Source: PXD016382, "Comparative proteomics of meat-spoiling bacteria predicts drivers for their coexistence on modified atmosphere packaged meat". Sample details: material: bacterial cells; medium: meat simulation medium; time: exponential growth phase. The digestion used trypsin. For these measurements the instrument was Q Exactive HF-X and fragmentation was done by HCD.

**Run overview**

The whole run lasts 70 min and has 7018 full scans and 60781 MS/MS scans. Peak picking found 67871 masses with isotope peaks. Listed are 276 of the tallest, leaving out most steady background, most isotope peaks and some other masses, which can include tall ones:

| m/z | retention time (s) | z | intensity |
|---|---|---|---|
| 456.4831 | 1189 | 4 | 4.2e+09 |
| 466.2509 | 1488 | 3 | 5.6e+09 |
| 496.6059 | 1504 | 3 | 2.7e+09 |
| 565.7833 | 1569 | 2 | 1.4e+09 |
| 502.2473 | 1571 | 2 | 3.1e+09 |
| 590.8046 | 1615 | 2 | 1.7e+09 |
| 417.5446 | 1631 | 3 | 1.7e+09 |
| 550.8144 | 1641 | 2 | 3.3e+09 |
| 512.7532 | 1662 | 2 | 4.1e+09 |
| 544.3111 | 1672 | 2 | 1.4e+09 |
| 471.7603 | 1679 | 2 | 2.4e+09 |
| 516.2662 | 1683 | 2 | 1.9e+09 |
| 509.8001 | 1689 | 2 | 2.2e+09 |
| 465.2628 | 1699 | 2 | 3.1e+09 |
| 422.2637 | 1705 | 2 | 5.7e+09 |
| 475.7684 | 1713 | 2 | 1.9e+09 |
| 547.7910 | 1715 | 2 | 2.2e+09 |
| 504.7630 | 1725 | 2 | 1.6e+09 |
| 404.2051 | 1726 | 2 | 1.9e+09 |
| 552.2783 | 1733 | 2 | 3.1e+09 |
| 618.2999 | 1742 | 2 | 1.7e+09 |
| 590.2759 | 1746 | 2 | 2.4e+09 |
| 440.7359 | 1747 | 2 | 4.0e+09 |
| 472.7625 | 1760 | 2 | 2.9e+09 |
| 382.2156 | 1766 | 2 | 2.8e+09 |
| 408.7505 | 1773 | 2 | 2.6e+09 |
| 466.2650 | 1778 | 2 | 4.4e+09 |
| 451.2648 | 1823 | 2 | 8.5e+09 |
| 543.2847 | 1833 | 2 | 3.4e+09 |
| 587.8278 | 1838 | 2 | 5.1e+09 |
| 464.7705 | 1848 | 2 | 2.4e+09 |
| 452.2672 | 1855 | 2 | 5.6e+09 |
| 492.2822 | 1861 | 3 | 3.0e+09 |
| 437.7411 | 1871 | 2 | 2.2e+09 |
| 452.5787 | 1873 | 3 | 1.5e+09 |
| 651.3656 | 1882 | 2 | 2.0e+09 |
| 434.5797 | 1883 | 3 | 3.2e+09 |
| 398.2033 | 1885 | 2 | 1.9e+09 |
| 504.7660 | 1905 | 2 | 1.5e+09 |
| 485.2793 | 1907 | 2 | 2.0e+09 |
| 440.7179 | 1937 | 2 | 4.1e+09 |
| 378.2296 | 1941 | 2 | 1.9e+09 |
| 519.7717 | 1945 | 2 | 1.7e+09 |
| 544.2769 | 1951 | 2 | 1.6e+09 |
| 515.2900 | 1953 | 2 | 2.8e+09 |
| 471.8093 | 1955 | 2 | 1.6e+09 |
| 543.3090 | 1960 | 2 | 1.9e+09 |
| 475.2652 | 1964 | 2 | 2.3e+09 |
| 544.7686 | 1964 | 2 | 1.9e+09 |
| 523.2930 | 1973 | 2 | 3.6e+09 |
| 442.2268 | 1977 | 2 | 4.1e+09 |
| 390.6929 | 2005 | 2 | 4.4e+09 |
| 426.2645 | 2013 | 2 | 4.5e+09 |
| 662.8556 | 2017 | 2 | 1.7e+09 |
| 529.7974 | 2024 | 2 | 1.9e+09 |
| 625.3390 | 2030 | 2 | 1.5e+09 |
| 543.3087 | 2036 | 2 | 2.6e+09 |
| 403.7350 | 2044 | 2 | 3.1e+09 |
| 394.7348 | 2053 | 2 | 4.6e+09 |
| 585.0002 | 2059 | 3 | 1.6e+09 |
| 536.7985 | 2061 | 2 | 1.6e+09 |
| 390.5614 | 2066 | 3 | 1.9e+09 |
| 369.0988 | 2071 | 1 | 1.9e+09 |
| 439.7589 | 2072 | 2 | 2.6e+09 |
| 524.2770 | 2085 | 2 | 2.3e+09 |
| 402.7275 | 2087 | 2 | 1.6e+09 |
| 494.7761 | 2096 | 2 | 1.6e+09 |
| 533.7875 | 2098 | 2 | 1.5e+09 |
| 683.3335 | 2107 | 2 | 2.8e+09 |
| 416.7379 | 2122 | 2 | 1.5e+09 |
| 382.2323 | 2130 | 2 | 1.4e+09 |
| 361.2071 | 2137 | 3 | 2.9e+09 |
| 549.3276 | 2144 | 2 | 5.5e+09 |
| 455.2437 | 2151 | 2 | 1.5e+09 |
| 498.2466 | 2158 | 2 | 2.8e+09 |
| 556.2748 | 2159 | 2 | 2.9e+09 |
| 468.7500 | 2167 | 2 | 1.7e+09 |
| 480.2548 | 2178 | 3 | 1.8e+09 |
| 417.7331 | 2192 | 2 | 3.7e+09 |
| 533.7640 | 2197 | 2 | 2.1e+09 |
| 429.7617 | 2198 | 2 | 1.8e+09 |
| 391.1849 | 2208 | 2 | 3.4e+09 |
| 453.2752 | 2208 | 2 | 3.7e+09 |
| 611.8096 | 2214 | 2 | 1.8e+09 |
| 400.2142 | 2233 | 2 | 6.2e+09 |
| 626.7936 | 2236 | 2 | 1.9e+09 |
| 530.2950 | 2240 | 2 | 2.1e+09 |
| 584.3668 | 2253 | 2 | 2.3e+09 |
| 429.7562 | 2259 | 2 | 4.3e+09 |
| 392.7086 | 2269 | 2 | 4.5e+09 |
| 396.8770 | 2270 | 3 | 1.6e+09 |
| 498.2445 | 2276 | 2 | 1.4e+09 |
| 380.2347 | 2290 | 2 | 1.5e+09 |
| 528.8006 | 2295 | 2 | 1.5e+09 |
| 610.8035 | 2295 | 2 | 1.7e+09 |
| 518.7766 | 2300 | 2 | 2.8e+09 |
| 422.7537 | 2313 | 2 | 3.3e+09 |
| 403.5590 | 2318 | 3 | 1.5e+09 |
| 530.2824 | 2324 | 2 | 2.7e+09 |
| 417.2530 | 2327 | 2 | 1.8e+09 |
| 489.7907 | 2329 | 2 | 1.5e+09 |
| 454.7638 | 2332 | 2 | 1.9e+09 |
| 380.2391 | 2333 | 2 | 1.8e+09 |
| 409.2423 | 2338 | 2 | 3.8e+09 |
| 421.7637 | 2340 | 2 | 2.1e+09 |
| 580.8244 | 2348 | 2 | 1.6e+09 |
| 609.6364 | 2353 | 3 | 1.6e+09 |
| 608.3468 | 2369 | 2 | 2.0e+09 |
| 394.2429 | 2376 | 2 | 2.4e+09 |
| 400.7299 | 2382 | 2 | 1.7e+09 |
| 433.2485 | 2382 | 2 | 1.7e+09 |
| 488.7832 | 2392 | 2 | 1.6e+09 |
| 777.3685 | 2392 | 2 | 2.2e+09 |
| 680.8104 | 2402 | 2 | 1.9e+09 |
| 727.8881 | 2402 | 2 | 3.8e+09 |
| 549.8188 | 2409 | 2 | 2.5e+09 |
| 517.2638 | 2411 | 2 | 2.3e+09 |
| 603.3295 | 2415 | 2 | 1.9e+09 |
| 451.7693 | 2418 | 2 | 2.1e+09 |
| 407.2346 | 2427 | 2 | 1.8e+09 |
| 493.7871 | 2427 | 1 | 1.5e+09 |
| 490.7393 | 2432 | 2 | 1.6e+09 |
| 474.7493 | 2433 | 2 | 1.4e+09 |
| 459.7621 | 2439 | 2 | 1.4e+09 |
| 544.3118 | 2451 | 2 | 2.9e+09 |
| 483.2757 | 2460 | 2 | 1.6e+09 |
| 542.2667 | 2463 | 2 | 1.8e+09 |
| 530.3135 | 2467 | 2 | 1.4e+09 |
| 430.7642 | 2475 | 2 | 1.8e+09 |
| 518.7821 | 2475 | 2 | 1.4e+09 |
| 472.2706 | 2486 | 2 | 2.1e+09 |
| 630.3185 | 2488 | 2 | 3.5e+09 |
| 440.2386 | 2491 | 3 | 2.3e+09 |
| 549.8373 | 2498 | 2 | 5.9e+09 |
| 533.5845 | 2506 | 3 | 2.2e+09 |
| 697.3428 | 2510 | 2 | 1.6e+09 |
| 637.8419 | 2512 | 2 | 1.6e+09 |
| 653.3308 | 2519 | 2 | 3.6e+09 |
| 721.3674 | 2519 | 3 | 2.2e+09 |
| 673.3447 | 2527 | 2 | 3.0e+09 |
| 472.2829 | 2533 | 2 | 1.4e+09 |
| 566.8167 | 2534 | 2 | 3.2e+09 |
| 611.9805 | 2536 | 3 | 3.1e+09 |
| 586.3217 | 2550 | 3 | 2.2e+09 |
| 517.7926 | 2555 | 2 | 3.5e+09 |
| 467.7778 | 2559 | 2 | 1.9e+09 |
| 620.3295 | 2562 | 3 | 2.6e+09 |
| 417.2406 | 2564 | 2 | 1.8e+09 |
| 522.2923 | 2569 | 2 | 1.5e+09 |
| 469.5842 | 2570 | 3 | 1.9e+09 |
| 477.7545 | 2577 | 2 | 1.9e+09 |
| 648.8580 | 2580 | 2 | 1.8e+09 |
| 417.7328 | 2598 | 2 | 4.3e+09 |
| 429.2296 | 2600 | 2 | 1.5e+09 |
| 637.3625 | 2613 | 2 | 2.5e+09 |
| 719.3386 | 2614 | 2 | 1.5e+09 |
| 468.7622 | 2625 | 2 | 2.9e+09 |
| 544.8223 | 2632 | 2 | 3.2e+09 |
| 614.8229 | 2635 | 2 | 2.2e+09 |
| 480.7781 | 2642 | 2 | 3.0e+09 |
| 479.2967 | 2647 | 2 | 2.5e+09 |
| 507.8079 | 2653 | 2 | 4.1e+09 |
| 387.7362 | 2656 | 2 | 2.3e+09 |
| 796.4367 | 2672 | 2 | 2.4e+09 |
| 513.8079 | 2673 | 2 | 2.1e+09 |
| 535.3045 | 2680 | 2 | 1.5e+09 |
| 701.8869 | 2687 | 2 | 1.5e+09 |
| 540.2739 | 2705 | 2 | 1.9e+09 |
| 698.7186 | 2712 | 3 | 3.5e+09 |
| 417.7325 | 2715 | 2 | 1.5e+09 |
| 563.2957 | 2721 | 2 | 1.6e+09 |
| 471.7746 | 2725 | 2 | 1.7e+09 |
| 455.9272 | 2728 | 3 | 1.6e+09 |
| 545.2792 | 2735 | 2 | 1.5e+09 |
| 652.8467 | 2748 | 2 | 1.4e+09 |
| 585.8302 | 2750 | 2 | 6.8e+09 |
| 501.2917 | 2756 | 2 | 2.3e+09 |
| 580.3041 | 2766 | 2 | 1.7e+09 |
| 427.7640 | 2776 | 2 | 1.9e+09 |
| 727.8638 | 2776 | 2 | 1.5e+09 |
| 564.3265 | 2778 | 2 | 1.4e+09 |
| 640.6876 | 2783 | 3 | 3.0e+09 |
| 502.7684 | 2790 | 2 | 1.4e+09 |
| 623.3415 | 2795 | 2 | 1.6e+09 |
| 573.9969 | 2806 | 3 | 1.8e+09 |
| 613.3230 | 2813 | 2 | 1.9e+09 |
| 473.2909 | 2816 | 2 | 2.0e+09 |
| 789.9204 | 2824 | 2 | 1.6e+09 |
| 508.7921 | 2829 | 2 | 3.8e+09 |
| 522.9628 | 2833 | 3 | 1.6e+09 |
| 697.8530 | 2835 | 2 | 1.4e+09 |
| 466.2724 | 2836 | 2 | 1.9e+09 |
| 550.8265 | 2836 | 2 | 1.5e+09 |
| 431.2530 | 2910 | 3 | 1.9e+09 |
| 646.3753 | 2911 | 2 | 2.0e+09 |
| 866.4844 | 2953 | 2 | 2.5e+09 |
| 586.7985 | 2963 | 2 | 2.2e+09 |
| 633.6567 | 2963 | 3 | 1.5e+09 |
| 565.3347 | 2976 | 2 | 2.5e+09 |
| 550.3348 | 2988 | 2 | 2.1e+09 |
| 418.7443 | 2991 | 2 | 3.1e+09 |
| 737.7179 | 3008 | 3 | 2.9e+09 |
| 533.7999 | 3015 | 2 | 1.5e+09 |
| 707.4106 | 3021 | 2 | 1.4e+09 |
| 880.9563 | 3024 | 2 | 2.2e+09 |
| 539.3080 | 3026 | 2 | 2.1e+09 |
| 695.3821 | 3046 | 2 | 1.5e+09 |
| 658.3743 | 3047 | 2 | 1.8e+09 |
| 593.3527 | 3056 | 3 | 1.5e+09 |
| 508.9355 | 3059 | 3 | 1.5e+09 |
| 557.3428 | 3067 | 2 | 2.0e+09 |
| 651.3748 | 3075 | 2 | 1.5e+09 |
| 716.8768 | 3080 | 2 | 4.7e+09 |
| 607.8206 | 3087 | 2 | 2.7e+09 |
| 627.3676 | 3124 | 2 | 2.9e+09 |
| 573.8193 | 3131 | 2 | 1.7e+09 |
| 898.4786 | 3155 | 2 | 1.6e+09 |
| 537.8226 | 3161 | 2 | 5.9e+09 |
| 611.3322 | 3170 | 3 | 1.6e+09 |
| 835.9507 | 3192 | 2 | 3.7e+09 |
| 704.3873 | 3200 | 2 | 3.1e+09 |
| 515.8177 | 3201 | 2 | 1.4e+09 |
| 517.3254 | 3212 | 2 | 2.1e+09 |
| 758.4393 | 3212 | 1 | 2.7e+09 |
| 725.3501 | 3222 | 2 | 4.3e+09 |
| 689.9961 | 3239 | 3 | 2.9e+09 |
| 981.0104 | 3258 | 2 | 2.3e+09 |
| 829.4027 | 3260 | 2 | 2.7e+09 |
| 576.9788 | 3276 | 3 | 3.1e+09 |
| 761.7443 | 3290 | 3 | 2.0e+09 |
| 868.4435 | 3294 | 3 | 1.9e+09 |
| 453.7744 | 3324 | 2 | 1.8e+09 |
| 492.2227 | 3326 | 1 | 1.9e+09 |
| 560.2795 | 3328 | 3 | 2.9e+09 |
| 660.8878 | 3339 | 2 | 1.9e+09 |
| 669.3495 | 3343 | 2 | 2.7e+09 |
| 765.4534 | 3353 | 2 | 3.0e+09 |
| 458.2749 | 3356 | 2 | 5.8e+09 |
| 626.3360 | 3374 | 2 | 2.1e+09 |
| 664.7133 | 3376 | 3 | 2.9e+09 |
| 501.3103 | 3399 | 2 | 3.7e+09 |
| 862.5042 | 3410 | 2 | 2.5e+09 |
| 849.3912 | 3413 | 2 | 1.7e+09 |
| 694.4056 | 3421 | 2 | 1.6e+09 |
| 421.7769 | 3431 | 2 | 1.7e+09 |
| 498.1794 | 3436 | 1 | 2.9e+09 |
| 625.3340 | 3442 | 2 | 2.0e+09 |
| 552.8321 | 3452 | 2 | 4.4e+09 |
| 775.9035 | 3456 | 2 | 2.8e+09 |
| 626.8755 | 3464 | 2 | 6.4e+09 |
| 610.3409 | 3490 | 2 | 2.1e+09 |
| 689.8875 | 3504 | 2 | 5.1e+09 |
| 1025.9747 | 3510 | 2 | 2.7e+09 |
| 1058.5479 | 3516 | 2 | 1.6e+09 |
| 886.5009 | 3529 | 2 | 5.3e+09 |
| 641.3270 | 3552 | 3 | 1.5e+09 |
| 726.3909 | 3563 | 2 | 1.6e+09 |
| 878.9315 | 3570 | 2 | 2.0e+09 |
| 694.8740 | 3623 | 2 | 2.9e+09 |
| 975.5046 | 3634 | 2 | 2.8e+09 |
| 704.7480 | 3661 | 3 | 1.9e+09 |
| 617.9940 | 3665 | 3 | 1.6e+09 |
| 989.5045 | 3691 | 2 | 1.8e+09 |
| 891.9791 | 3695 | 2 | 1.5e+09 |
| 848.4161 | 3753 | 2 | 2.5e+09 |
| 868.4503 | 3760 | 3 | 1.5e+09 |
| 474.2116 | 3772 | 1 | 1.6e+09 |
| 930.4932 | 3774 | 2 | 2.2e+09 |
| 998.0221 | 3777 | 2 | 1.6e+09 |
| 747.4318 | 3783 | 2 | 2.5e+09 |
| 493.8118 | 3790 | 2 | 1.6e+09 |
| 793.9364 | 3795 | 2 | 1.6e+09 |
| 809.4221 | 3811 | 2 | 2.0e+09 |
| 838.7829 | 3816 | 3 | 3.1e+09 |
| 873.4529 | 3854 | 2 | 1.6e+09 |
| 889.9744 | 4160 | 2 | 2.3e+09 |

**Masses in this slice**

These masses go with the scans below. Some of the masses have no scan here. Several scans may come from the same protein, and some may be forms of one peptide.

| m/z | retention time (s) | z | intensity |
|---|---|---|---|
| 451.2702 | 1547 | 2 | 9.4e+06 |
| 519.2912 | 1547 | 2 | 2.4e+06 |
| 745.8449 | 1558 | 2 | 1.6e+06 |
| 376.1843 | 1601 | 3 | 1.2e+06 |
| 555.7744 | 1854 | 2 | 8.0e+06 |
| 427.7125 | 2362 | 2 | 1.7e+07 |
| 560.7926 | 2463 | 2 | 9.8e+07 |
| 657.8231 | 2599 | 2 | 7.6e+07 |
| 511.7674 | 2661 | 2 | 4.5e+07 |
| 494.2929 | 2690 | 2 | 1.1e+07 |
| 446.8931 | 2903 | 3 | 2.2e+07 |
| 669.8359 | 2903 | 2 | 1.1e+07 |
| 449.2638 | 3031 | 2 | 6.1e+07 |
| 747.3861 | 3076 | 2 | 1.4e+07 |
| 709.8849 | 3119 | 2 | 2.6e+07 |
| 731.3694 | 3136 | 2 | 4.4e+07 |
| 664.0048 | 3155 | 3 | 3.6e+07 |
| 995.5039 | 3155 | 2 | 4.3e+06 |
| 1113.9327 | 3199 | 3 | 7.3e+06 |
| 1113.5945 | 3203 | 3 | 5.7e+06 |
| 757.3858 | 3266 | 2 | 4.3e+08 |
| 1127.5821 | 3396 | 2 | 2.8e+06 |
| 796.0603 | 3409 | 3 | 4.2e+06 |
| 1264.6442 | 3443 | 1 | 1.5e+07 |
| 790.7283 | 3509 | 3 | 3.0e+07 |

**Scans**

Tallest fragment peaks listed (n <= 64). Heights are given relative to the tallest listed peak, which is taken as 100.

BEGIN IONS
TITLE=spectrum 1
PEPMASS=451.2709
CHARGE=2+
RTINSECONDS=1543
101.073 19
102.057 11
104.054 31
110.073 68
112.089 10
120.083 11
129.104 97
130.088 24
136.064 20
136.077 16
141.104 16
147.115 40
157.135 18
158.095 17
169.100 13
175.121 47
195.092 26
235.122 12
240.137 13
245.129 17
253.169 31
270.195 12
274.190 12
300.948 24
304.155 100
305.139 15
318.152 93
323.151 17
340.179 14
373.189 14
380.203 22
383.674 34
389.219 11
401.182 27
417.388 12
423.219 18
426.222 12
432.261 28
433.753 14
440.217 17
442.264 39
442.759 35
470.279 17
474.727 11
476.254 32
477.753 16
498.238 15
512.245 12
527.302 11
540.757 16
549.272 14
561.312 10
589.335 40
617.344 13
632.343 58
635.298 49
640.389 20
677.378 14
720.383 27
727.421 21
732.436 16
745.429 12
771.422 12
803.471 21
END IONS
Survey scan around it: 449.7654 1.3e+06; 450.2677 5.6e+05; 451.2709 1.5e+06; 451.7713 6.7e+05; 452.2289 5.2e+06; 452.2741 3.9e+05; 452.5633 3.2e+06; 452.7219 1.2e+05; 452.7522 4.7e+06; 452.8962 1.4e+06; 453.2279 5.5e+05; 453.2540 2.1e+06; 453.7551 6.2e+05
Proposed sequence: LRAEGISR (0.99)
Fragment ions: imm. E 102.057, imm. R-NH3 112.089, y1-NH3 158.095, y1 175.121, y2-NH3 245.129, b2-NH3 253.169, b2 270.195, y4 432.261, p-H2O^2 442.264, p-NH3^2 442.759, b4 470.279, b5 527.302, y5 561.312, y6 632.343, b6 640.389, b7 727.421, y7-NH3 771.422
Probable second peptide in the scan: DREPHMLSGGQK/3 at m/z 452.23, with y1 147.115, y4 389.219, b3 401.182, y5 476.254, b4 498.238, y6 589.335, b5 635.298, y7 720.383

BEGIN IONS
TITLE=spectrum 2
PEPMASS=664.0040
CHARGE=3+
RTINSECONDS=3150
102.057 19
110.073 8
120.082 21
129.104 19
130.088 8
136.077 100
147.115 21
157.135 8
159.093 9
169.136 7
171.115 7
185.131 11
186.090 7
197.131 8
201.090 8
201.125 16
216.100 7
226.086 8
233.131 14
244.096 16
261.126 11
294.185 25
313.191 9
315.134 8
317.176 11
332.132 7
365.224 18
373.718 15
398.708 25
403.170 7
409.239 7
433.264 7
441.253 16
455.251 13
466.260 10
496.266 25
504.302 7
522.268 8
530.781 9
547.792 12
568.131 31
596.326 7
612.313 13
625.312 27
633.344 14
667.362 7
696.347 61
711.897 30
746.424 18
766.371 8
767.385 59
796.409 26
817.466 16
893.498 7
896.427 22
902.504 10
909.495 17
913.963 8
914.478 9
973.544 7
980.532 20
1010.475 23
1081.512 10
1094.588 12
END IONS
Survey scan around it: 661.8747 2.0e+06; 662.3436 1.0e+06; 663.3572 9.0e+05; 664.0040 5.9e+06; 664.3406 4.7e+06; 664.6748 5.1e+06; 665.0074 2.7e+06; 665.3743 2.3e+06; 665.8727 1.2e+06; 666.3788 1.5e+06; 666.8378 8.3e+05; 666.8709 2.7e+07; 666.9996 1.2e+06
Proposed sequence: YPVVHAELANEAAEMAFK (0.99)
Fragment ions: imm. E 102.057, imm. H 110.073, imm. F 120.082, y1-H2O 129.104, y1-NH3 130.088, imm. Y 136.077, y1 147.115, int(LA-CO) 157.135, int(PV-CO) 169.136, int(LA) 185.131, int(AN) 186.090, int(PV) 197.131, int(AE) 201.090, int(NE-CO) 216.100, int(NE-H2O) 226.086, a2 233.131, int(NE) 244.096, b2 261.126, y2 294.185, int(ANE) 315.134, int(AEM) 332.132, y3 365.224, b7^2 398.708, int(AAEM) 403.170, int(PVVH) 433.264, b4-H2O 441.253, b8^2 455.251, y4 496.266, int(PVVHA) 504.302, b10^2 547.792, b5 596.326, b11^2 612.313, y5 625.312, int(PVVHAE) 633.344, b6 667.362, y6 696.347, y14^2 766.371, y7 767.385, b7 796.409, y8 896.427, b8 909.495, y17^2 913.963, b9 980.532, y9 1010.475, y10 1081.512

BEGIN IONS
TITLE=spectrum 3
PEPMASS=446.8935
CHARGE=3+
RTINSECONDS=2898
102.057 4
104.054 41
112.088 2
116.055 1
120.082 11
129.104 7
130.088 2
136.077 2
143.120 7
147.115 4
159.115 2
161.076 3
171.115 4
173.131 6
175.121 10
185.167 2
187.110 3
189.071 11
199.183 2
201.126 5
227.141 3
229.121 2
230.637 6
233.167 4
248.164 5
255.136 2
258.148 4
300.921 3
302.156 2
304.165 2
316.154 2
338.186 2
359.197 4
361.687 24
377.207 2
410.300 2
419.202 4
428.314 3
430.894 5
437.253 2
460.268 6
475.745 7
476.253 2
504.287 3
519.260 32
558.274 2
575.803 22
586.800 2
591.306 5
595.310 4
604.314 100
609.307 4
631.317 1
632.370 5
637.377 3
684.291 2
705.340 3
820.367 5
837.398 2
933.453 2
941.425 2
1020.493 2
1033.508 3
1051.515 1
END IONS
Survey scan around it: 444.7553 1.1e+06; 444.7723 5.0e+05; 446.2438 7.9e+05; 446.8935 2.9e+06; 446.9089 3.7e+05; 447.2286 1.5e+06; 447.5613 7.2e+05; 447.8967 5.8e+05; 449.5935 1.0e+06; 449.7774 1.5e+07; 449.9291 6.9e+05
Proposed sequence: MGLSLDFDRER (0.99)
Fragment ions: imm. E 102.057, imm. M 104.054, imm. R-NH3 112.088, imm. F 120.082, int(GL-CO) 143.120, a2 161.076, int(GL) 171.115, int(LS-CO) 173.131, y1 175.121, b2 189.071, int(LS) 201.126, int(LD) 229.121, y3^2 230.637, int(GLS) 258.148, b3 302.156, y2 304.165, int(SLD) 316.154, y5^2 361.687, y6^2 419.202, y3 460.268, y7^2 475.745, y8^2 519.260, y4-NH3 558.274, y9^2 575.803, y10-H2O^2 595.310, y10^2 604.314, y5-NH3 705.340, y6-NH3 820.367, y6 837.398, y7-NH3 933.453, y8-NH3 1020.493

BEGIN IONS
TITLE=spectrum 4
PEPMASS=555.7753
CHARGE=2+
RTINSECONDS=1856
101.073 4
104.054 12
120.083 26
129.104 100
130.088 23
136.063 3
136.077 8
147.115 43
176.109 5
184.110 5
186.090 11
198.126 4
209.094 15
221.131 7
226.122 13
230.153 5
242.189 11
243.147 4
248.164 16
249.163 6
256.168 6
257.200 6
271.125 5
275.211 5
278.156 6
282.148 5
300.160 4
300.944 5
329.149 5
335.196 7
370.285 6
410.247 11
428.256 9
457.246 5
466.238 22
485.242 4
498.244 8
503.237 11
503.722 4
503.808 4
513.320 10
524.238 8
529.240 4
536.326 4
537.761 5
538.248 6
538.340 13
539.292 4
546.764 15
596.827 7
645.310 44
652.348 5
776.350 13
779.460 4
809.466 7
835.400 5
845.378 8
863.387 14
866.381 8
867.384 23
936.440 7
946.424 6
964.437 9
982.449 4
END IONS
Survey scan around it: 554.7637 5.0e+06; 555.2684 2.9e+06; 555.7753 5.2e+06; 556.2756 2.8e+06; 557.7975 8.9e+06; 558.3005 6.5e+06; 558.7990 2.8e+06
Proposed sequence: MREIDMSTK (0.99)
Fragment ions: imm. M 104.054, y1-H2O 129.104, y1-NH3 130.088, y1 147.115, y2-H2O 230.153, y2 248.164, b2-NH3 271.125, y3 335.196, y4 466.238, p-H2O^2 546.764, b5 645.310, b6 776.350, b7-H2O 845.378, b7 863.387, a8 936.440, b8-H2O 946.424, b8 964.437

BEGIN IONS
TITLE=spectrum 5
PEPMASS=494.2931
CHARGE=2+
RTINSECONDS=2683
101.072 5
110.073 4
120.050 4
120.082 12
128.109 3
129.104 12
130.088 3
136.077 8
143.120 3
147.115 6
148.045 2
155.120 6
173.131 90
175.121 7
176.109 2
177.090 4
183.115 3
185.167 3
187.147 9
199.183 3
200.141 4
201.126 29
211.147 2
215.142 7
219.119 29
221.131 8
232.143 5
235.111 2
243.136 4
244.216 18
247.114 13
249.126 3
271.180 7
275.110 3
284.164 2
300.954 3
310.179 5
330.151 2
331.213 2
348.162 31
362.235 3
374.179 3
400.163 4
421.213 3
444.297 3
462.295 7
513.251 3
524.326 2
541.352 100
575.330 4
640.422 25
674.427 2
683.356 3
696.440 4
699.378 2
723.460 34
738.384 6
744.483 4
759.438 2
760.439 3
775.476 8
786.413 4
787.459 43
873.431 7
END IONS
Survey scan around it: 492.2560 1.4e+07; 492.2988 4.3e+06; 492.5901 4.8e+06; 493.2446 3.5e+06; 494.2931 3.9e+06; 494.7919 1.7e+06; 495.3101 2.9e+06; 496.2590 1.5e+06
Proposed sequence: TVM(ox)VPLVGR (0.99)
Fragment ions: a2 173.131, y1 175.121, b2-H2O 183.115, b2 201.126, int(PL) 211.147, int(VM(ox)-CO) 219.119, y2 232.143, int(VM(ox)) 247.114, y5^2 271.180, b3-CH4SO 284.164, b3-H2O 330.151, y3 331.213, b3 348.162, y4 444.297, p-CH4SO^2 462.295, y5-NH3 524.326, y5 541.352, y6 640.422, y7-CH4SO 723.460, y7 787.459

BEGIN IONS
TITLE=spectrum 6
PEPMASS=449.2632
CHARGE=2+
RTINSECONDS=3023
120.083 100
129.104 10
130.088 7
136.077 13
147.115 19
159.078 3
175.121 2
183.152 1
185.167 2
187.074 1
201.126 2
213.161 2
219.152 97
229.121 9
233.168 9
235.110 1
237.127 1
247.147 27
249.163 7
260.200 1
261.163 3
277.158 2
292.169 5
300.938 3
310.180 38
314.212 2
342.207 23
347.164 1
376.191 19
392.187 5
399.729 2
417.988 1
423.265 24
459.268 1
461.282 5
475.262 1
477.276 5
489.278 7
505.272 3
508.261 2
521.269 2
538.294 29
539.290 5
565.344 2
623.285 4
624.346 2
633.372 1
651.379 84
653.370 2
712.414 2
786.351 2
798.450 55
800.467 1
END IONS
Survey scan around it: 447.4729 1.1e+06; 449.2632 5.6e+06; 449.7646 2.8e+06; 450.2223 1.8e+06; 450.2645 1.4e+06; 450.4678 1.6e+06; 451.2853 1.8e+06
Proposed sequence: VFIDLYK (0.99)
Fragment ions: imm. F 120.083, y1-H2O 129.104, y1-NH3 130.088, imm. Y 136.077, y1 147.115, int(ID-CO) 201.126, a2 219.152, int(ID) 229.121, int(FI-CO) 233.168, b2 247.147, int(LY-CO) 249.163, int(FI) 261.163, int(LY) 277.158, y2-H2O 292.169, y2 310.180, int(IDL) 342.207, int(FID) 376.191, int(DLY) 392.187, y6^2 399.729, y3 423.265, b4 475.262, int(FIDL) 489.278, int(IDLY) 505.272, y4-NH3 521.269, y4 538.294, y5-H2O 633.372, y5 651.379, y6 798.450

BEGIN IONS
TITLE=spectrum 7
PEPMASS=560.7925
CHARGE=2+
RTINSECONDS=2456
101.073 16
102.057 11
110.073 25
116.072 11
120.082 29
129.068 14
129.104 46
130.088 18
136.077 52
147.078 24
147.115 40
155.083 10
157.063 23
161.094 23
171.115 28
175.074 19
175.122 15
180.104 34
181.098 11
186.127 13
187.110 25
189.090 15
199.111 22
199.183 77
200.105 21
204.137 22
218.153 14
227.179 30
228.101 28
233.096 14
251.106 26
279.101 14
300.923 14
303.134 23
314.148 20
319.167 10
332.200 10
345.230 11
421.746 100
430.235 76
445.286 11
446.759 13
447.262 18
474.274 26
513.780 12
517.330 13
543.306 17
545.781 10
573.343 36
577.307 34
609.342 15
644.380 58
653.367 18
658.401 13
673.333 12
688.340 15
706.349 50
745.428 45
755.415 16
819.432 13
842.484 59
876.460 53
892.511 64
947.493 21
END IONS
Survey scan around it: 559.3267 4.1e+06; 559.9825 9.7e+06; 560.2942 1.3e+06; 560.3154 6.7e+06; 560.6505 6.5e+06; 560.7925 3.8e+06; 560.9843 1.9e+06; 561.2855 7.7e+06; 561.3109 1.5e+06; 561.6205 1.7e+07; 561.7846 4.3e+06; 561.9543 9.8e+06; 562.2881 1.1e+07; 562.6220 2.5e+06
Proposed sequence: YDPTAVELGR (0.99)
Fragment ions: imm. E 102.057, imm. Y 136.077, y1 175.122, a2 251.106, b2 279.101, y3 345.230, y8^2 421.746, y4 474.274, y5 573.343, y6 644.380, y7 745.428, y8 842.484

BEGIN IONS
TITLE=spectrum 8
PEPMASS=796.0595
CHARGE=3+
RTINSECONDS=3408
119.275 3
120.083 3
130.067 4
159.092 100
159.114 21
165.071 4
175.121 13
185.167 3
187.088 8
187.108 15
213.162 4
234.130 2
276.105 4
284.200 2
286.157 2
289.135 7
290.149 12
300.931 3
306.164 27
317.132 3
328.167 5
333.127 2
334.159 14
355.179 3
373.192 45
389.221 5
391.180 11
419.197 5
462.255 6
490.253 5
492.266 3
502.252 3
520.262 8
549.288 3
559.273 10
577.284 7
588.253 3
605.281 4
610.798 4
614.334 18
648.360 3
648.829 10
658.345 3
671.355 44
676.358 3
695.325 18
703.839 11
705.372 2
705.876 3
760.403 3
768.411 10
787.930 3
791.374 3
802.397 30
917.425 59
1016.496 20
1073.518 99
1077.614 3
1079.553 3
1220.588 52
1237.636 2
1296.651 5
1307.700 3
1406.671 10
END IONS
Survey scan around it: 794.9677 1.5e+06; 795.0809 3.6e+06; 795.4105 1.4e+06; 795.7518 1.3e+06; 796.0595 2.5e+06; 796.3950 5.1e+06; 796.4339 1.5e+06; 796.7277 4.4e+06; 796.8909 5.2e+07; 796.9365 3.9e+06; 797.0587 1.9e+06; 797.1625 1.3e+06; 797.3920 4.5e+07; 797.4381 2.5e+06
Proposed sequence: M(ox)QGMDVLWLPGMDHAGIATQAK (0.50); alternatively MQGM(ox)DVLWLPGMDHAGIATQAK (0.10); alternatively other (0.40)
Fragment ions (best match): imm. W 159.092, b2 276.105, b3 333.127, y13^2 648.829, y14^2 705.372, y14^2 M+1 705.876, y13 1296.651
Probable second peptide in the scan: SVWFGVDMGPQVDR/2 at m/z 796.89, with y1 175.121, b2 187.108, y2 290.149, b3 373.192, y3 389.221, b4 520.262, b5 577.284, y5 614.334, y6 671.355, b6 676.358, y7 802.397, y8 917.425, y9 1016.496, y10 1073.518, y11 1220.588, y12 1406.671

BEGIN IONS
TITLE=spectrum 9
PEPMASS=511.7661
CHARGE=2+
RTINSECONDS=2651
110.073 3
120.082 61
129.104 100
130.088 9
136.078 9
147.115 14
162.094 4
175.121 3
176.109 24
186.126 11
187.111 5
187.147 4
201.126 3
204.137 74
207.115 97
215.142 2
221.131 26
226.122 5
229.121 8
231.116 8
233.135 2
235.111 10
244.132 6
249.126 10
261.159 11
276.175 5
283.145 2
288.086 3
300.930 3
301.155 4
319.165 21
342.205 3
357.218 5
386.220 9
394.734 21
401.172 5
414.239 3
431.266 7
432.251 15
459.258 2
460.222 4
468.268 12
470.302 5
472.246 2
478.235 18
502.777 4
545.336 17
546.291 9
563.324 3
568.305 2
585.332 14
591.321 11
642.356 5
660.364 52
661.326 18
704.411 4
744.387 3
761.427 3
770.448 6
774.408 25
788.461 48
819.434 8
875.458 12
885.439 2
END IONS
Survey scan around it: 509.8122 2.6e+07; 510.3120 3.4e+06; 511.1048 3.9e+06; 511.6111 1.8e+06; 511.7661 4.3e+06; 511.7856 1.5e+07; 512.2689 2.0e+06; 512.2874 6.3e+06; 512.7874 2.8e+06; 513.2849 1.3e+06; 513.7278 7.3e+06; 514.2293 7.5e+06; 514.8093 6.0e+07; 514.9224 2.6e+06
Proposed sequence: FTLDDGLNK (0.99)
Fragment ions: imm. F 120.082, y1-H2O 129.104, y1-NH3 130.088, y1 147.115, a2 221.131, b2-H2O 231.116, y2-NH3 244.132, b2 249.126, y2 261.159, int(DDG) 288.086, y3-NH3 357.218, int(LDDG) 401.172, y4-NH3 414.239, y4 431.266, y5 546.291, y6 661.326, y7 774.408, y8 875.458

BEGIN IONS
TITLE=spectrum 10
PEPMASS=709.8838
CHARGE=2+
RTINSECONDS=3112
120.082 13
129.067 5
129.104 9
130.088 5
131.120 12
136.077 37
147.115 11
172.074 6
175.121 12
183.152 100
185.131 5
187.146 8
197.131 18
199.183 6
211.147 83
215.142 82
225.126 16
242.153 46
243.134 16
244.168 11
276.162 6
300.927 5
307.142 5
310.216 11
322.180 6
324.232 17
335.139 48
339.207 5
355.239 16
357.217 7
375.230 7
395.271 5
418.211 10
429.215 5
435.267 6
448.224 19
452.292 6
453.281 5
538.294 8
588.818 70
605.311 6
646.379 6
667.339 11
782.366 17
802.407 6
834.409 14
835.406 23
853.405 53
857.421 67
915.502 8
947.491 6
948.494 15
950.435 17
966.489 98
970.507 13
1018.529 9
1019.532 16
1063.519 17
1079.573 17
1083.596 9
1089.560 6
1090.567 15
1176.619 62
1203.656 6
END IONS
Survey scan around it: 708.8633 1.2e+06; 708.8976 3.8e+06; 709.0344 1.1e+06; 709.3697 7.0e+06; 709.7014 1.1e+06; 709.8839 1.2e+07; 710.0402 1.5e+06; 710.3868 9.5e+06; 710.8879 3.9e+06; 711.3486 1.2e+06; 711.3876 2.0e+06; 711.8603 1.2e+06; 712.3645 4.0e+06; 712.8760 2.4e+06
Proposed sequence: EIPIIADEYVEK (0.99)
Fragment ions: y1-H2O 129.104, y1-NH3 130.088, imm. Y 136.077, y1 147.115, int(IP-CO) 183.152, int(IA) 185.131, int(IP) 211.147, a2 215.142, b2-H2O 225.126, b2 243.134, y2 276.162, b3-H2O 322.180, int(IPI) 324.232, y3-H2O 357.217, y3 375.230, int(PIIA) 395.271, b4-H2O 435.267, b4 453.281, y4 538.294, y10^2 588.818, y5 667.339, y6 782.366, y7 853.405, y8 966.489, y9 1079.573, y10 1176.619
Probable second peptide in the scan: NGYIIPGLGDAGDR/2 at m/z 709.37, with b2 172.074, y1 175.121, b3 335.139, y4 418.211, b4 448.224, y9 857.421, y10 970.507, y11 1083.596

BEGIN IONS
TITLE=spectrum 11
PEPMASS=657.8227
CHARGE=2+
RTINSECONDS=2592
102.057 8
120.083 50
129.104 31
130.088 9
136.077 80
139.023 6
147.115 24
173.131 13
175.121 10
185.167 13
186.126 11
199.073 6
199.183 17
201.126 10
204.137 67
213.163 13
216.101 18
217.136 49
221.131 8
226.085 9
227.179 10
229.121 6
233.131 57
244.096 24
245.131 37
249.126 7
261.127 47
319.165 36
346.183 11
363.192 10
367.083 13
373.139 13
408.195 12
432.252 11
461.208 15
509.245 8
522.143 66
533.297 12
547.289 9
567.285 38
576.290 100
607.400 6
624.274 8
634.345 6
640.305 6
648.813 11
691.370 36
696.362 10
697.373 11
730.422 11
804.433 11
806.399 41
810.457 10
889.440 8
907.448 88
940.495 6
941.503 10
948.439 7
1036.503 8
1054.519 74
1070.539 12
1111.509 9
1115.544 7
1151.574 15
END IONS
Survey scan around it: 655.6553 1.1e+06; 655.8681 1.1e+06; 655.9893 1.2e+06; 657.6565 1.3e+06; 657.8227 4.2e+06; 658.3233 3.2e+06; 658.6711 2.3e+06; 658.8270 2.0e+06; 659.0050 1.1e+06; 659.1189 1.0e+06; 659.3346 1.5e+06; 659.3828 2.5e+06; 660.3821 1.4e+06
Proposed sequence: YPFTDGTTIDGK (0.99)
Fragment ions: imm. F 120.083, y1-H2O 129.104, y1-NH3 130.088, imm. Y 136.077, y1 147.115, y2-H2O 186.126, int(ID-CO) 201.126, y2 204.137, int(PF-CO) 217.136, int(FT-CO) 221.131, int(ID) 229.121, a2 233.131, int(PF) 245.131, int(FT) 249.126, b2 261.127, y3 319.165, int(PFT) 346.183, b3 408.195, y4 432.252, int(PFTD) 461.208, b4 509.245, y5 533.297, y11-H2O^2 567.285, y11^2 576.290, b5 624.274, y6 634.345, p-H2O^2 648.813, y7 691.370, y8 806.399, y9-H2O 889.440, y9 907.448, y10-H2O 1036.503, y10 1054.519, b10 1111.509, y11 1151.574

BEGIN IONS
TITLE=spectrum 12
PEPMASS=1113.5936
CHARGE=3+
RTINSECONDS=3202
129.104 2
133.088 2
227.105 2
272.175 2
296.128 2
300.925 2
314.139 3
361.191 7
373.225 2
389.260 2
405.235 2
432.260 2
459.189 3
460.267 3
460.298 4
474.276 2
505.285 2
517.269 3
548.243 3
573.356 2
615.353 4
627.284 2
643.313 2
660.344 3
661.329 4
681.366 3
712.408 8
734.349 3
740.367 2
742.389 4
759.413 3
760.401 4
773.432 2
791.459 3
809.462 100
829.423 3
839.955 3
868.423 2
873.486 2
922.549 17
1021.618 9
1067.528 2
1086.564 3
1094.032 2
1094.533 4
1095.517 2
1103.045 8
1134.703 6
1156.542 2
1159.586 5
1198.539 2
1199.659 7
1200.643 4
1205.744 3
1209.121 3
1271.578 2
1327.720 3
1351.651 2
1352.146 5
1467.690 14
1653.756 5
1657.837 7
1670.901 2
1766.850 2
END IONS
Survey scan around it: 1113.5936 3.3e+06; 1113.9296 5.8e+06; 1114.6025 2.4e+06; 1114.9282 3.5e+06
Proposed sequence: KLFAPESNQAIQSNEPESYAIVIPPPNVTGK (0.90)
Fragment ions: y1-H2O 129.104, int(PE) 227.105, int(PES-H2O) 296.128, int(PES) 314.139, b3 389.260, y8^2 405.235, int(ESNQ) 459.189, b4 460.298, int(PPPNV) 505.285, int(PESYA) 548.243, y6 615.353, int(PESNQA) 627.284, int(PESYAI) 661.329, y7 712.408, b7 773.432, y8-H2O 791.459, y8 809.462, b15^2 829.423, y9 922.549, y10 1021.618, b19^2 1067.528, b10 1086.564, b20-H2O^2 1094.032, b20-NH3^2 1094.533, b20^2 1103.045, y11 1134.703, b21^2 1159.586, b11 1199.659, y12 1205.744, b22^2 1209.121, b12 1327.720, b15 1657.837

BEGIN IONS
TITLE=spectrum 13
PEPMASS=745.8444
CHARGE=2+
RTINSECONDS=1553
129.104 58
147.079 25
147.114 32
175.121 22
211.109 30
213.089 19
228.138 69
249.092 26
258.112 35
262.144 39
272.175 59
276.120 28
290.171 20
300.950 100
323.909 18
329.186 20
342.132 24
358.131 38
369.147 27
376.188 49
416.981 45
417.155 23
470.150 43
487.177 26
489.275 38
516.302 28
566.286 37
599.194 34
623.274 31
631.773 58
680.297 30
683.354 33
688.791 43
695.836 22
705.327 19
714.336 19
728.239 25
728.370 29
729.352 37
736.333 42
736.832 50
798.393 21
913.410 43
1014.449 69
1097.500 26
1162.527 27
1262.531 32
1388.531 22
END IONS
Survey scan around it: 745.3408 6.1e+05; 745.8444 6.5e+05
Proposed sequence: INTM(ox)TDDGHLNDK at M+1 (0.99)
Fragment ions: y1-H2O 129.104, y1 147.114, b2-NH3 211.109, b2 228.138, y2 262.144, b3 329.186, y3 376.188, y4 489.275, y11-NH3^2 623.274, y11^2 631.773, y12-NH3^2 680.297, y6 683.354, y12^2 688.791, p-H2O^2 736.333, p-NH3^2 736.832, y7 798.393, y8 913.410, y9 1014.449, y10-CH4SO 1097.500, y11 1262.531

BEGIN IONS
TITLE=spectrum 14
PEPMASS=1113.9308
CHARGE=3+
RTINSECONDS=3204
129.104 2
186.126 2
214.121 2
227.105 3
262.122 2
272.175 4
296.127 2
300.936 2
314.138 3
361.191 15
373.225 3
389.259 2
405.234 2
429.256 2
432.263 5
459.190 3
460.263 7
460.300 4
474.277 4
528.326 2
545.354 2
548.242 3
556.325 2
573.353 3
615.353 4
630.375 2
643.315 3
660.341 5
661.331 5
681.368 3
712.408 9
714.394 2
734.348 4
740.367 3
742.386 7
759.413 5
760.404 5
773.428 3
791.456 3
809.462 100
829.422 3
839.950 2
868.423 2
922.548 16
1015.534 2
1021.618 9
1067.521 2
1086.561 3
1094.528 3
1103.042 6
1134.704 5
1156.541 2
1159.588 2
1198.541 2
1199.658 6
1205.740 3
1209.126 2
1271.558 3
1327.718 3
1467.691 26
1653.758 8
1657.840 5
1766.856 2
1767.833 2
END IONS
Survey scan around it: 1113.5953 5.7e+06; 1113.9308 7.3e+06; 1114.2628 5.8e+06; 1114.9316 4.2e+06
Proposed sequence: KLFAPESNQAIQSNEPESYAIVIPPPNVTGK at M+1 (0.99)
Fragment ions: y1-H2O 129.104, b3-H2O^2 186.126, int(NV) 214.121, int(PE) 227.105, int(PES-H2O) 296.127, int(PES) 314.138, b3 389.259, y8^2 405.234, int(LFAP) 429.256, int(ESNQ) 459.190, b4 460.300, int(PESYA) 548.242, y6 615.353, int(PESYAI) 661.331, y7 712.408, b7 773.428, y8-H2O 791.456, y8 809.462, b15^2 829.422, y9 922.548, b9 1015.534, y10 1021.618, b19^2 1067.521, b20-NH3^2 1094.528, b20^2 1103.042, y11 1134.704, b21^2 1159.588, b11 1199.658, y12 1205.740, b22^2 1209.126, b12 1327.718, b15 1657.840

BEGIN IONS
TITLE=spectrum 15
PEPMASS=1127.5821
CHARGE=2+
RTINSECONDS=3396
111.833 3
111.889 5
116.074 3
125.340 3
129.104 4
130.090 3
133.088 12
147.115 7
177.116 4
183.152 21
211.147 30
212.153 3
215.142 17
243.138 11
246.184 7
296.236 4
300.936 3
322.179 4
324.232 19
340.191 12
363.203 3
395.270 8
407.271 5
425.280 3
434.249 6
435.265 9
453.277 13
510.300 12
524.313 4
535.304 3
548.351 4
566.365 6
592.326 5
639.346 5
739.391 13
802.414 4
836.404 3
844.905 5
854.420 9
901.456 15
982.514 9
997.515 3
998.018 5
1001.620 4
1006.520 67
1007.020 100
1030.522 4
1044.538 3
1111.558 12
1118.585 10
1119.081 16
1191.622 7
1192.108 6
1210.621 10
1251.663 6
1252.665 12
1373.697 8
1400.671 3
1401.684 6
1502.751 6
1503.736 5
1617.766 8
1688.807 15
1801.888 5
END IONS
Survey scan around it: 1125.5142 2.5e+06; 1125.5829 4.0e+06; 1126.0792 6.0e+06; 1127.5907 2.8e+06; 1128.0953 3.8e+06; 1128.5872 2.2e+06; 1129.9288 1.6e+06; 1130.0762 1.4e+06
Compared with scan 10, the neutral mass is about 835.40 Da heavier. Shared peaks include scan 10's b2, b4 and y1. Shifted by that mass: that scan's y2 to 1111.558 (y10 here), y3 to 1210.621 (y11 here), y4 to 1373.697 (y12 here), y5 to 1502.751 (y13 here), y6 to 1617.766 (y14 here).
Proposed sequence: EIPIIADEYVEKDFGTGMVK (0.99)
Fragment ions: y1-H2O 129.104, y1-NH3 130.090, y1 147.115, int(IP-CO) 183.152, int(IP) 211.147, int(IP) M+1 212.153, a2 215.142, b2 243.138, y2 246.184, b3-H2O 322.179, int(IPI) 324.232, b3 340.191, int(PIIA) 395.270, a4 425.280, y4 434.249, b4-H2O 435.265, b4 453.277, int(PIIAD) 510.300, b5-H2O 548.351, b5 566.365, y6 592.326, int(PIIADE) 639.346, y7 739.391, y8-H2O 836.404, y15^2 844.905, y8 854.420, y16^2 901.456, y9 982.514, y18-H2O^2 997.515, y18-H2O^2 M+1 998.018, y18^2 1006.520, y18^2 M+1 1007.020, b9 1044.538, y10 1111.558, p-H2O^2 1118.585, p-NH3^2 1119.081, y11 1210.621, y12 1373.697, y13 1502.751, y14 1617.766, y15 1688.807, y16 1801.888

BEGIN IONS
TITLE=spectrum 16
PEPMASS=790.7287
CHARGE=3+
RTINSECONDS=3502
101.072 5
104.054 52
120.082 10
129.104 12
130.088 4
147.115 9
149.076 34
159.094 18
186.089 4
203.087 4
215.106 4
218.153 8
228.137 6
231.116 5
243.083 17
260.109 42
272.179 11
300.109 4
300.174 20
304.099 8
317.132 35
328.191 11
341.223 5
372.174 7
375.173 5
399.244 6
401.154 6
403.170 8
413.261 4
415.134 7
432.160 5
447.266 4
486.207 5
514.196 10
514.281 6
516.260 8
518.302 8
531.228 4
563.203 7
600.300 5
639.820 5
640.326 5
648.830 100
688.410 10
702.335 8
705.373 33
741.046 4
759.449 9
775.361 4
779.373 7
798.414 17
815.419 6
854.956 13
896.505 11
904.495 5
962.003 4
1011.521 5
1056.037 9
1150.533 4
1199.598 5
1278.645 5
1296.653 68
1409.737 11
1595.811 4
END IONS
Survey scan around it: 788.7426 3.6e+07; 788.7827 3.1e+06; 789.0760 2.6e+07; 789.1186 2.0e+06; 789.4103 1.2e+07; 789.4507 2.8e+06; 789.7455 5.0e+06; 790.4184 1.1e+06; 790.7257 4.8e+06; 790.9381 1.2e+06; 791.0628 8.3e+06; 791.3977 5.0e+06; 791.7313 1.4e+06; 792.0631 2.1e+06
Proposed sequence: MQGMDVLWLPGMDHAGIATQAK (0.99)
Fragment ions: imm. Q 101.072, imm. M 104.054, y1-H2O 129.104, y1-NH3 130.088, y1 147.115, imm. W 159.094, int(QG) 186.089, int(DV) 215.106, y2 218.153, b2-NH3 243.083, b2 260.109, int(LW-CO) 272.179, int(LW) 300.174, int(GMD) 304.099, b3 317.132, int(DVL) 328.191, int(VLW) 399.244, int(PGMD) 401.154, int(GMDV) 403.170, int(LWL) 413.261, int(QGMD) 432.160, y4 447.266, y5 518.302, b5 563.203, y12^2 600.300, y13-H2O^2 639.820, y13-H2O^2 M+1 640.326, y13^2 648.830, y7 688.410, y14^2 705.373, y8 759.449, b7 775.361, y15^2 798.414, y16^2 854.956, y9 896.505, y17^2 904.495, y18^2 962.003, y20^2 1056.037, y12 1199.598, y13-H2O 1278.645, y13 1296.653, y14 1409.737, y15 1595.811

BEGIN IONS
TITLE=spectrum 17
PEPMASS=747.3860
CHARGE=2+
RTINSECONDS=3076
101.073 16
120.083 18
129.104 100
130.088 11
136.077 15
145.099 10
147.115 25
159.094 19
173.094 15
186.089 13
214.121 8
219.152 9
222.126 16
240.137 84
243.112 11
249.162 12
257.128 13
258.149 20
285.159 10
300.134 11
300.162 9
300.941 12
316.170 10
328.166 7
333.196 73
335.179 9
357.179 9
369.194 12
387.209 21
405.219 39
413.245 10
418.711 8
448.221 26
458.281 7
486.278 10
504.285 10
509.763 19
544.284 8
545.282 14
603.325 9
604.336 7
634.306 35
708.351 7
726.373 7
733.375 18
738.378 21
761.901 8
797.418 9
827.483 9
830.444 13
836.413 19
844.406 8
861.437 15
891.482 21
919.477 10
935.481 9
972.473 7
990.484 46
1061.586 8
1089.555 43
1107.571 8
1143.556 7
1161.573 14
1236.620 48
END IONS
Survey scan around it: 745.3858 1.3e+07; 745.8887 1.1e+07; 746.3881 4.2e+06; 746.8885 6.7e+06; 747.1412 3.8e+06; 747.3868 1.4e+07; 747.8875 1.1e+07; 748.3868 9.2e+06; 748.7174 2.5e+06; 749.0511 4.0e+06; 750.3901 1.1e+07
Proposed sequence: EKFVEQVWDWK (0.99)
Fragment ions: imm. Q 101.073, imm. F 120.083, y1-H2O 129.104, y1-NH3 130.088, y1 147.115, imm. W 159.094, b2-H2O 240.137, b2 258.149, y2-NH3 316.170, y2 333.196, int(VEQ) 357.179, b3-H2O 387.209, b3 405.219, y3 448.221, b4-H2O 486.278, b4 504.285, y8^2 545.282, y4 634.306, y5 733.375, p-H2O^2 738.378, y6-NH3 844.406, y6 861.437, y7-H2O 972.473, y7 990.484, y8 1089.555, b9-H2O 1143.556, b9 1161.573, y9 1236.620
Probable second peptide in the scan: ATGGVHNAQVTAVNAAAFDQAVSSLRPM(ox)GK/4 at m/z 746.89, with b2 173.094, y5 604.336, b8 708.351, b9 836.413, y8 891.482, b10 935.481, y10 1061.586, b12 1107.571

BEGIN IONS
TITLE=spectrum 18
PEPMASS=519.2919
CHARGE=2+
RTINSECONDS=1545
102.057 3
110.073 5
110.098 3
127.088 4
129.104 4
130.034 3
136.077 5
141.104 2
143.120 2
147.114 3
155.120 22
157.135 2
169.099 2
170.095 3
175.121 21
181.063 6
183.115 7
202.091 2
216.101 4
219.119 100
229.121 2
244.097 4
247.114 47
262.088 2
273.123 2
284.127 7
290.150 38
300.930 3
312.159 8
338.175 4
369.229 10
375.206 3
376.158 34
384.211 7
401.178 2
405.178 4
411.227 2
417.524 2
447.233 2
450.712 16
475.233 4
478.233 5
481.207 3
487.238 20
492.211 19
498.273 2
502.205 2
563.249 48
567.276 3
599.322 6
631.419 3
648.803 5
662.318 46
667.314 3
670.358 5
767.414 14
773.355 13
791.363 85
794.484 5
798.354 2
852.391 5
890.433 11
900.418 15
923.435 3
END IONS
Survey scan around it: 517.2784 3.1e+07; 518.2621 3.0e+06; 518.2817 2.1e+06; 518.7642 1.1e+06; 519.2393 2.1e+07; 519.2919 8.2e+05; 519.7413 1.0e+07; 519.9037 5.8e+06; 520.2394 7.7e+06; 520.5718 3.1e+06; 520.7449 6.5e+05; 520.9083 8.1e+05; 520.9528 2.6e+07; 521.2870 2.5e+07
Proposed sequence: NEYAATIKK (0.90)
Fragment ions: imm. E 102.057, y1-H2O 129.104, imm. Y 136.077, y1 147.114, a2 216.101, b2 244.097, y6 631.419, y7 794.484

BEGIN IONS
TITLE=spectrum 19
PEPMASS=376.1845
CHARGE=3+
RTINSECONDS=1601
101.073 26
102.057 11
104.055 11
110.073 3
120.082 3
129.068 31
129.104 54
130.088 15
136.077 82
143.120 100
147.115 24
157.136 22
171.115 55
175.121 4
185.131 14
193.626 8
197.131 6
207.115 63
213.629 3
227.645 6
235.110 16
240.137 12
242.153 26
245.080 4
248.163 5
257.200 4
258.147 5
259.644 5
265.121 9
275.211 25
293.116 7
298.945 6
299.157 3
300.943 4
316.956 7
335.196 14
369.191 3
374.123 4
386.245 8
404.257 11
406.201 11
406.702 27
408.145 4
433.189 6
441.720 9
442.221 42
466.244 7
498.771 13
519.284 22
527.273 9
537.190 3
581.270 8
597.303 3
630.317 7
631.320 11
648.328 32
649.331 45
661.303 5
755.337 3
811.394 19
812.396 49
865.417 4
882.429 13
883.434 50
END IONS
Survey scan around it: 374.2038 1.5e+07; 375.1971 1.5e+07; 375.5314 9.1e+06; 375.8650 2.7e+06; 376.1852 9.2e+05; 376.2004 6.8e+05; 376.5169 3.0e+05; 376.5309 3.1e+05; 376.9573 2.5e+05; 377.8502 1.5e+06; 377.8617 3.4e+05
Compared with scan 4, the neutral mass is about 16.00 Da heavier. Shared peaks include that scan's y1, y2, y3 and y4. Shifted by that mass: scan 4's b5 to 661.303.
Proposed sequence: M(ox)REIDMSTK (0.90)
Fragment ions: imm. E 102.057, imm. M 104.055, y1-H2O 129.104, y1-NH3 130.088, y1 147.115, y2 248.163, y3 335.196, b3-CH4SO 369.191, b3 433.189, y4 466.244, y5 581.270, b5-CH4SO 597.303, b5 661.303

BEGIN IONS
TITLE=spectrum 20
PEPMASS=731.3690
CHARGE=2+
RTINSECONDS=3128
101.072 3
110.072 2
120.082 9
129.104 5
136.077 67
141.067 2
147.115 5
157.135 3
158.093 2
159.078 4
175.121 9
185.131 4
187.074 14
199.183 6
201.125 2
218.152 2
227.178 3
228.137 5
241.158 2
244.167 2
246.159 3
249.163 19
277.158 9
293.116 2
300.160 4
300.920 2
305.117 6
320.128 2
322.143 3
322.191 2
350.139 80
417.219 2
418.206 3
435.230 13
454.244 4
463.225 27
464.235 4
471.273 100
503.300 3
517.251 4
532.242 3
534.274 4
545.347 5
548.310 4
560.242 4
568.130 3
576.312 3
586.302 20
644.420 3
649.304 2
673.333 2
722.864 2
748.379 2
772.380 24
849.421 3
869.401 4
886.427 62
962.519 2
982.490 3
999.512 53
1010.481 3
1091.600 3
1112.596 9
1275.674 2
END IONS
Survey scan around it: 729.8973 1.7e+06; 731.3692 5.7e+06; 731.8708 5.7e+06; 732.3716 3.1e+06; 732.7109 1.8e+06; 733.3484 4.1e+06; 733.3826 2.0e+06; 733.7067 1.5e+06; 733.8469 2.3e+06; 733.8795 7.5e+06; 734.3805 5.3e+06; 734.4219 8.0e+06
Proposed sequence: GEYIINWDPQAR (0.99)
Fragment ions: imm. Q 101.072, imm. Y 136.077, y1-NH3 158.093, a2 159.078, y1 175.121, b2 187.074, int(II-CO) 199.183, int(II) 227.178, int(IN) 228.137, y2 246.159, int(YI-CO) 249.163, int(YI) 277.158, int(EY) 293.116, a3 322.143, b3 350.139, a4 435.230, y4-NH3 454.244, b4 463.225, y4 471.273, b5 576.312, y5 586.302, b6-NH3 673.333, y6 772.380, y7-NH3 869.401, y7 886.427, y8-NH3 982.490, y8 999.512, y9 1112.596, y10 1275.674

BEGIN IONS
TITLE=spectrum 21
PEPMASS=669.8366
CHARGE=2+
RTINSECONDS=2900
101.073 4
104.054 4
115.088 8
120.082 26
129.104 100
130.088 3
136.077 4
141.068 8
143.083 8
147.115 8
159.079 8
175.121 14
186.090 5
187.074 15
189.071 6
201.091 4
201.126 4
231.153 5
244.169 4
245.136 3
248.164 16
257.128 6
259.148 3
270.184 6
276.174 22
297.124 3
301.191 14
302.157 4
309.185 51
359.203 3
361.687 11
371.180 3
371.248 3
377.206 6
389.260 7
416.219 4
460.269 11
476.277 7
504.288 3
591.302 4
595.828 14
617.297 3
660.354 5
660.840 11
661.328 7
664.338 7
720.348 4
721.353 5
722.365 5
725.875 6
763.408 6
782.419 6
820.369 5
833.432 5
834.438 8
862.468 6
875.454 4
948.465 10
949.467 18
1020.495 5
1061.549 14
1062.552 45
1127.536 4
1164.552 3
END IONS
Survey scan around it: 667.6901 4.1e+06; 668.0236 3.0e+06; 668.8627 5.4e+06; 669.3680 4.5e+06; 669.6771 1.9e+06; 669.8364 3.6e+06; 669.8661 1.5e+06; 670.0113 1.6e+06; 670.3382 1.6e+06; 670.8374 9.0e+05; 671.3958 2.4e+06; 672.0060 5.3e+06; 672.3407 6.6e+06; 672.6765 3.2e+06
The same neutral mass as scan 3, at another charge and at about the same time. Recurring here: scan 3's b2, b3, y1, y3 and y5^2.
Proposed sequence: MGLSLDFDRER (0.99)
Fragment ions: imm. M 104.054, imm. F 120.082, y1 175.121, b2 189.071, b3 302.157, y5^2 361.687, b4-H2O 371.180, y3 460.269, b6 617.297, p-NH3^2 661.328, y5 722.365, y6-NH3 820.369, y8-NH3 1020.495, b10 1164.552
Probable second peptide in the scan: FKLDLEDVETK/2 at m/z 668.86, with y1 147.115, y2 248.164, b2 276.174, y3 377.206, b3 389.260, y4 476.277, b4 504.288, y5 591.302, y6 720.348, y7 833.432, y8 948.465, y9 1061.549

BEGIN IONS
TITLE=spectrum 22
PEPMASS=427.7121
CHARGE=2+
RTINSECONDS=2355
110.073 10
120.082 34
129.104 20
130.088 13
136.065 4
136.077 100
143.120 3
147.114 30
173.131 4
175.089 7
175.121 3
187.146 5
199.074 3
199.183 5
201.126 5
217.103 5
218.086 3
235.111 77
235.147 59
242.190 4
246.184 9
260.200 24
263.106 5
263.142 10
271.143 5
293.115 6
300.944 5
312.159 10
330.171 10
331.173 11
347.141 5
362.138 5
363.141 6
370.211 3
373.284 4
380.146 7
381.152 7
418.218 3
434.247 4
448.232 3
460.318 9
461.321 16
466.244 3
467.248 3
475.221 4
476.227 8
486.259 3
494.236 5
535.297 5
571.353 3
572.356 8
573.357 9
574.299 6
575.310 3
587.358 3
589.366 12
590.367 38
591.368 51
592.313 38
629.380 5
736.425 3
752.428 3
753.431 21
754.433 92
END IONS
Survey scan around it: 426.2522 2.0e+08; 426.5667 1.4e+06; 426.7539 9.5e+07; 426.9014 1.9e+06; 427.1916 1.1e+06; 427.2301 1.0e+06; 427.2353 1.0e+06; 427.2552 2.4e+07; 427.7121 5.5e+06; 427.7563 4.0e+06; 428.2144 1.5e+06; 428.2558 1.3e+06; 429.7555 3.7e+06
Relative to scan 15, this peptide measures about 1399.74 Da lighter. Shared peaks include scan 15's y1, y2, y4 and y6.
Proposed sequence: DFGTGMVK (0.99)
Fragment ions: imm. F 120.082, y1-H2O 129.104, y1-NH3 130.088, y1 147.114, a2 235.111, y2 246.184, b2 263.106, int(GTGM) 347.141, y4 434.247, y5 535.297, y6 592.313

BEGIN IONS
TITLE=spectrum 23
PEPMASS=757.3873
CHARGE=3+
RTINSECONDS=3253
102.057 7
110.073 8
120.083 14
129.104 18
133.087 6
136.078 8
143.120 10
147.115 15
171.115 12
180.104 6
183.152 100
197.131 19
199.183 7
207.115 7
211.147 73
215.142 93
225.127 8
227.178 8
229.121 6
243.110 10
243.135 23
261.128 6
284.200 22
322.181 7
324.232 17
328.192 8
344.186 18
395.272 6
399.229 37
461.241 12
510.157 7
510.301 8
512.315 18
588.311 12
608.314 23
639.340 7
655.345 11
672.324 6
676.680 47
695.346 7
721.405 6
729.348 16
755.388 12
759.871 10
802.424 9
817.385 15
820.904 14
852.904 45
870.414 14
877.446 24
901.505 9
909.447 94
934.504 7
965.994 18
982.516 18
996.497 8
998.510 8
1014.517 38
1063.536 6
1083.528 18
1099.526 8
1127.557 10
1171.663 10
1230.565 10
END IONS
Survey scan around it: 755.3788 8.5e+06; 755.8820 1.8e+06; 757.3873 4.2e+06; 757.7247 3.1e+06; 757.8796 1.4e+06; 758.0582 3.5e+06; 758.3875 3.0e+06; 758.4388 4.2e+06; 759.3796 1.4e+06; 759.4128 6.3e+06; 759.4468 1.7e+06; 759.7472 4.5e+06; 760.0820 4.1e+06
Compared with scan 15, this peptide measures about 15.99 Da heavier. Recurring here: that scan's b2 and y1. Moved by the same mass: scan 15's y6 to 608.314, y7 to 755.388, y8 to 870.414, y9 to 998.510, y10 to 1127.557.
Proposed sequence: EIPIIADEYVEKDFGTGM(ox)VK (0.99)
Fragment ions: a1 102.057, imm. F 120.083, y1-H2O 129.104, imm. Y 136.078, y1 147.115, int(IP-CO) 183.152, int(II-CO) 199.183, int(IP) 211.147, a2 215.142, b2-H2O 225.127, int(II) 227.178, int(VE) 229.121, b2 243.135, b3-H2O 322.181, int(IPI) 324.232, int(PIIA) 395.272, int(PIIAD) 510.301, y6 608.314, int(PIIADE) 639.340, y18^3 676.680, y12^2 695.346, y7 755.388, y13^2 759.871, y14^2 817.385, y15-CH4SO^2 820.904, y15^2 852.904, y8 870.414, y16-CH4SO^2 877.446, y16^2 909.447, y17^2 965.994, y18-CH4SO^2 982.516, y9 998.510, y18^2 1014.517, y10 1127.557

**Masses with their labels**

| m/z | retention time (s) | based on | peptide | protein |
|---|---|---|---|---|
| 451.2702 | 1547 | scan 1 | LRAEGISR | valS |
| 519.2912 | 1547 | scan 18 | NEYAATIKK | valS |
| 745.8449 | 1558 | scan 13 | INTM(ox)TDDGHLNDK at M+1 | valS |
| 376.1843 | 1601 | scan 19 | M(ox)REIDMSTK | valS |
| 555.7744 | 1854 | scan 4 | MREIDMSTK | valS |
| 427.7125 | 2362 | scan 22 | DFGTGMVK | valS |
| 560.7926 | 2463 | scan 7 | YDPTAVELGR | valS |
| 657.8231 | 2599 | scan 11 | YPFTDGTTIDGK | valS |
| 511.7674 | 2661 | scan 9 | FTLDDGLNK | valS |
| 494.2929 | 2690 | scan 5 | TVM(ox)VPLVGR | valS |
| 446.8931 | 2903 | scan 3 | MGLSLDFDRER | valS |
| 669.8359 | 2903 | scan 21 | MGLSLDFDRER | valS |
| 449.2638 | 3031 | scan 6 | VFIDLYK | valS |
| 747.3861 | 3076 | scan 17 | EKFVEQVWDWK | valS |
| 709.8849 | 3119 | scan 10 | EIPIIADEYVEK | valS |
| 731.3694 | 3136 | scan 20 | GEYIINWDPQAR | valS |
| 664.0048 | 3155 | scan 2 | YPVVHAELANEAAEMAFK | a variant or close relative of valS |
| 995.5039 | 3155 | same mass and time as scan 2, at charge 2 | YPVVHAELANEAAEMAFK | a variant or close relative of valS |
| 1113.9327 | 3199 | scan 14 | KLFAPESNQAIQSNEPESYAIVIPPPNVTGK at M+1 | valS |
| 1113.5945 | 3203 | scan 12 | KLFAPESNQAIQSNEPESYAIVIPPPNVTGK | valS |
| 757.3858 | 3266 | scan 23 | EIPIIADEYVEKDFGTGM(ox)VK | valS |
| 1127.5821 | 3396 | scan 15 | EIPIIADEYVEKDFGTGMVK | valS |
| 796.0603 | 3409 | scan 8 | M(ox)QGMDVLWLPGMDHAGIATQAK (uncertain) | valS, if the peptide is right |
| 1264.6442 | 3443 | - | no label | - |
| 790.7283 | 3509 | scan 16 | MQGMDVLWLPGMDHAGIATQAK | valS |

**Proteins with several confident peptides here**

- Scans 1, 2, 3, 4, 5, 6, 7, 9, 10, 11, 12, 13, 14, 15, 16, 17, 18, 19, 20, 21, 22 and 23: 18 peptides of Valine--tRNA ligase (valS, A0AB35FX62) or of its close relatives. Scan 8 may belong here too.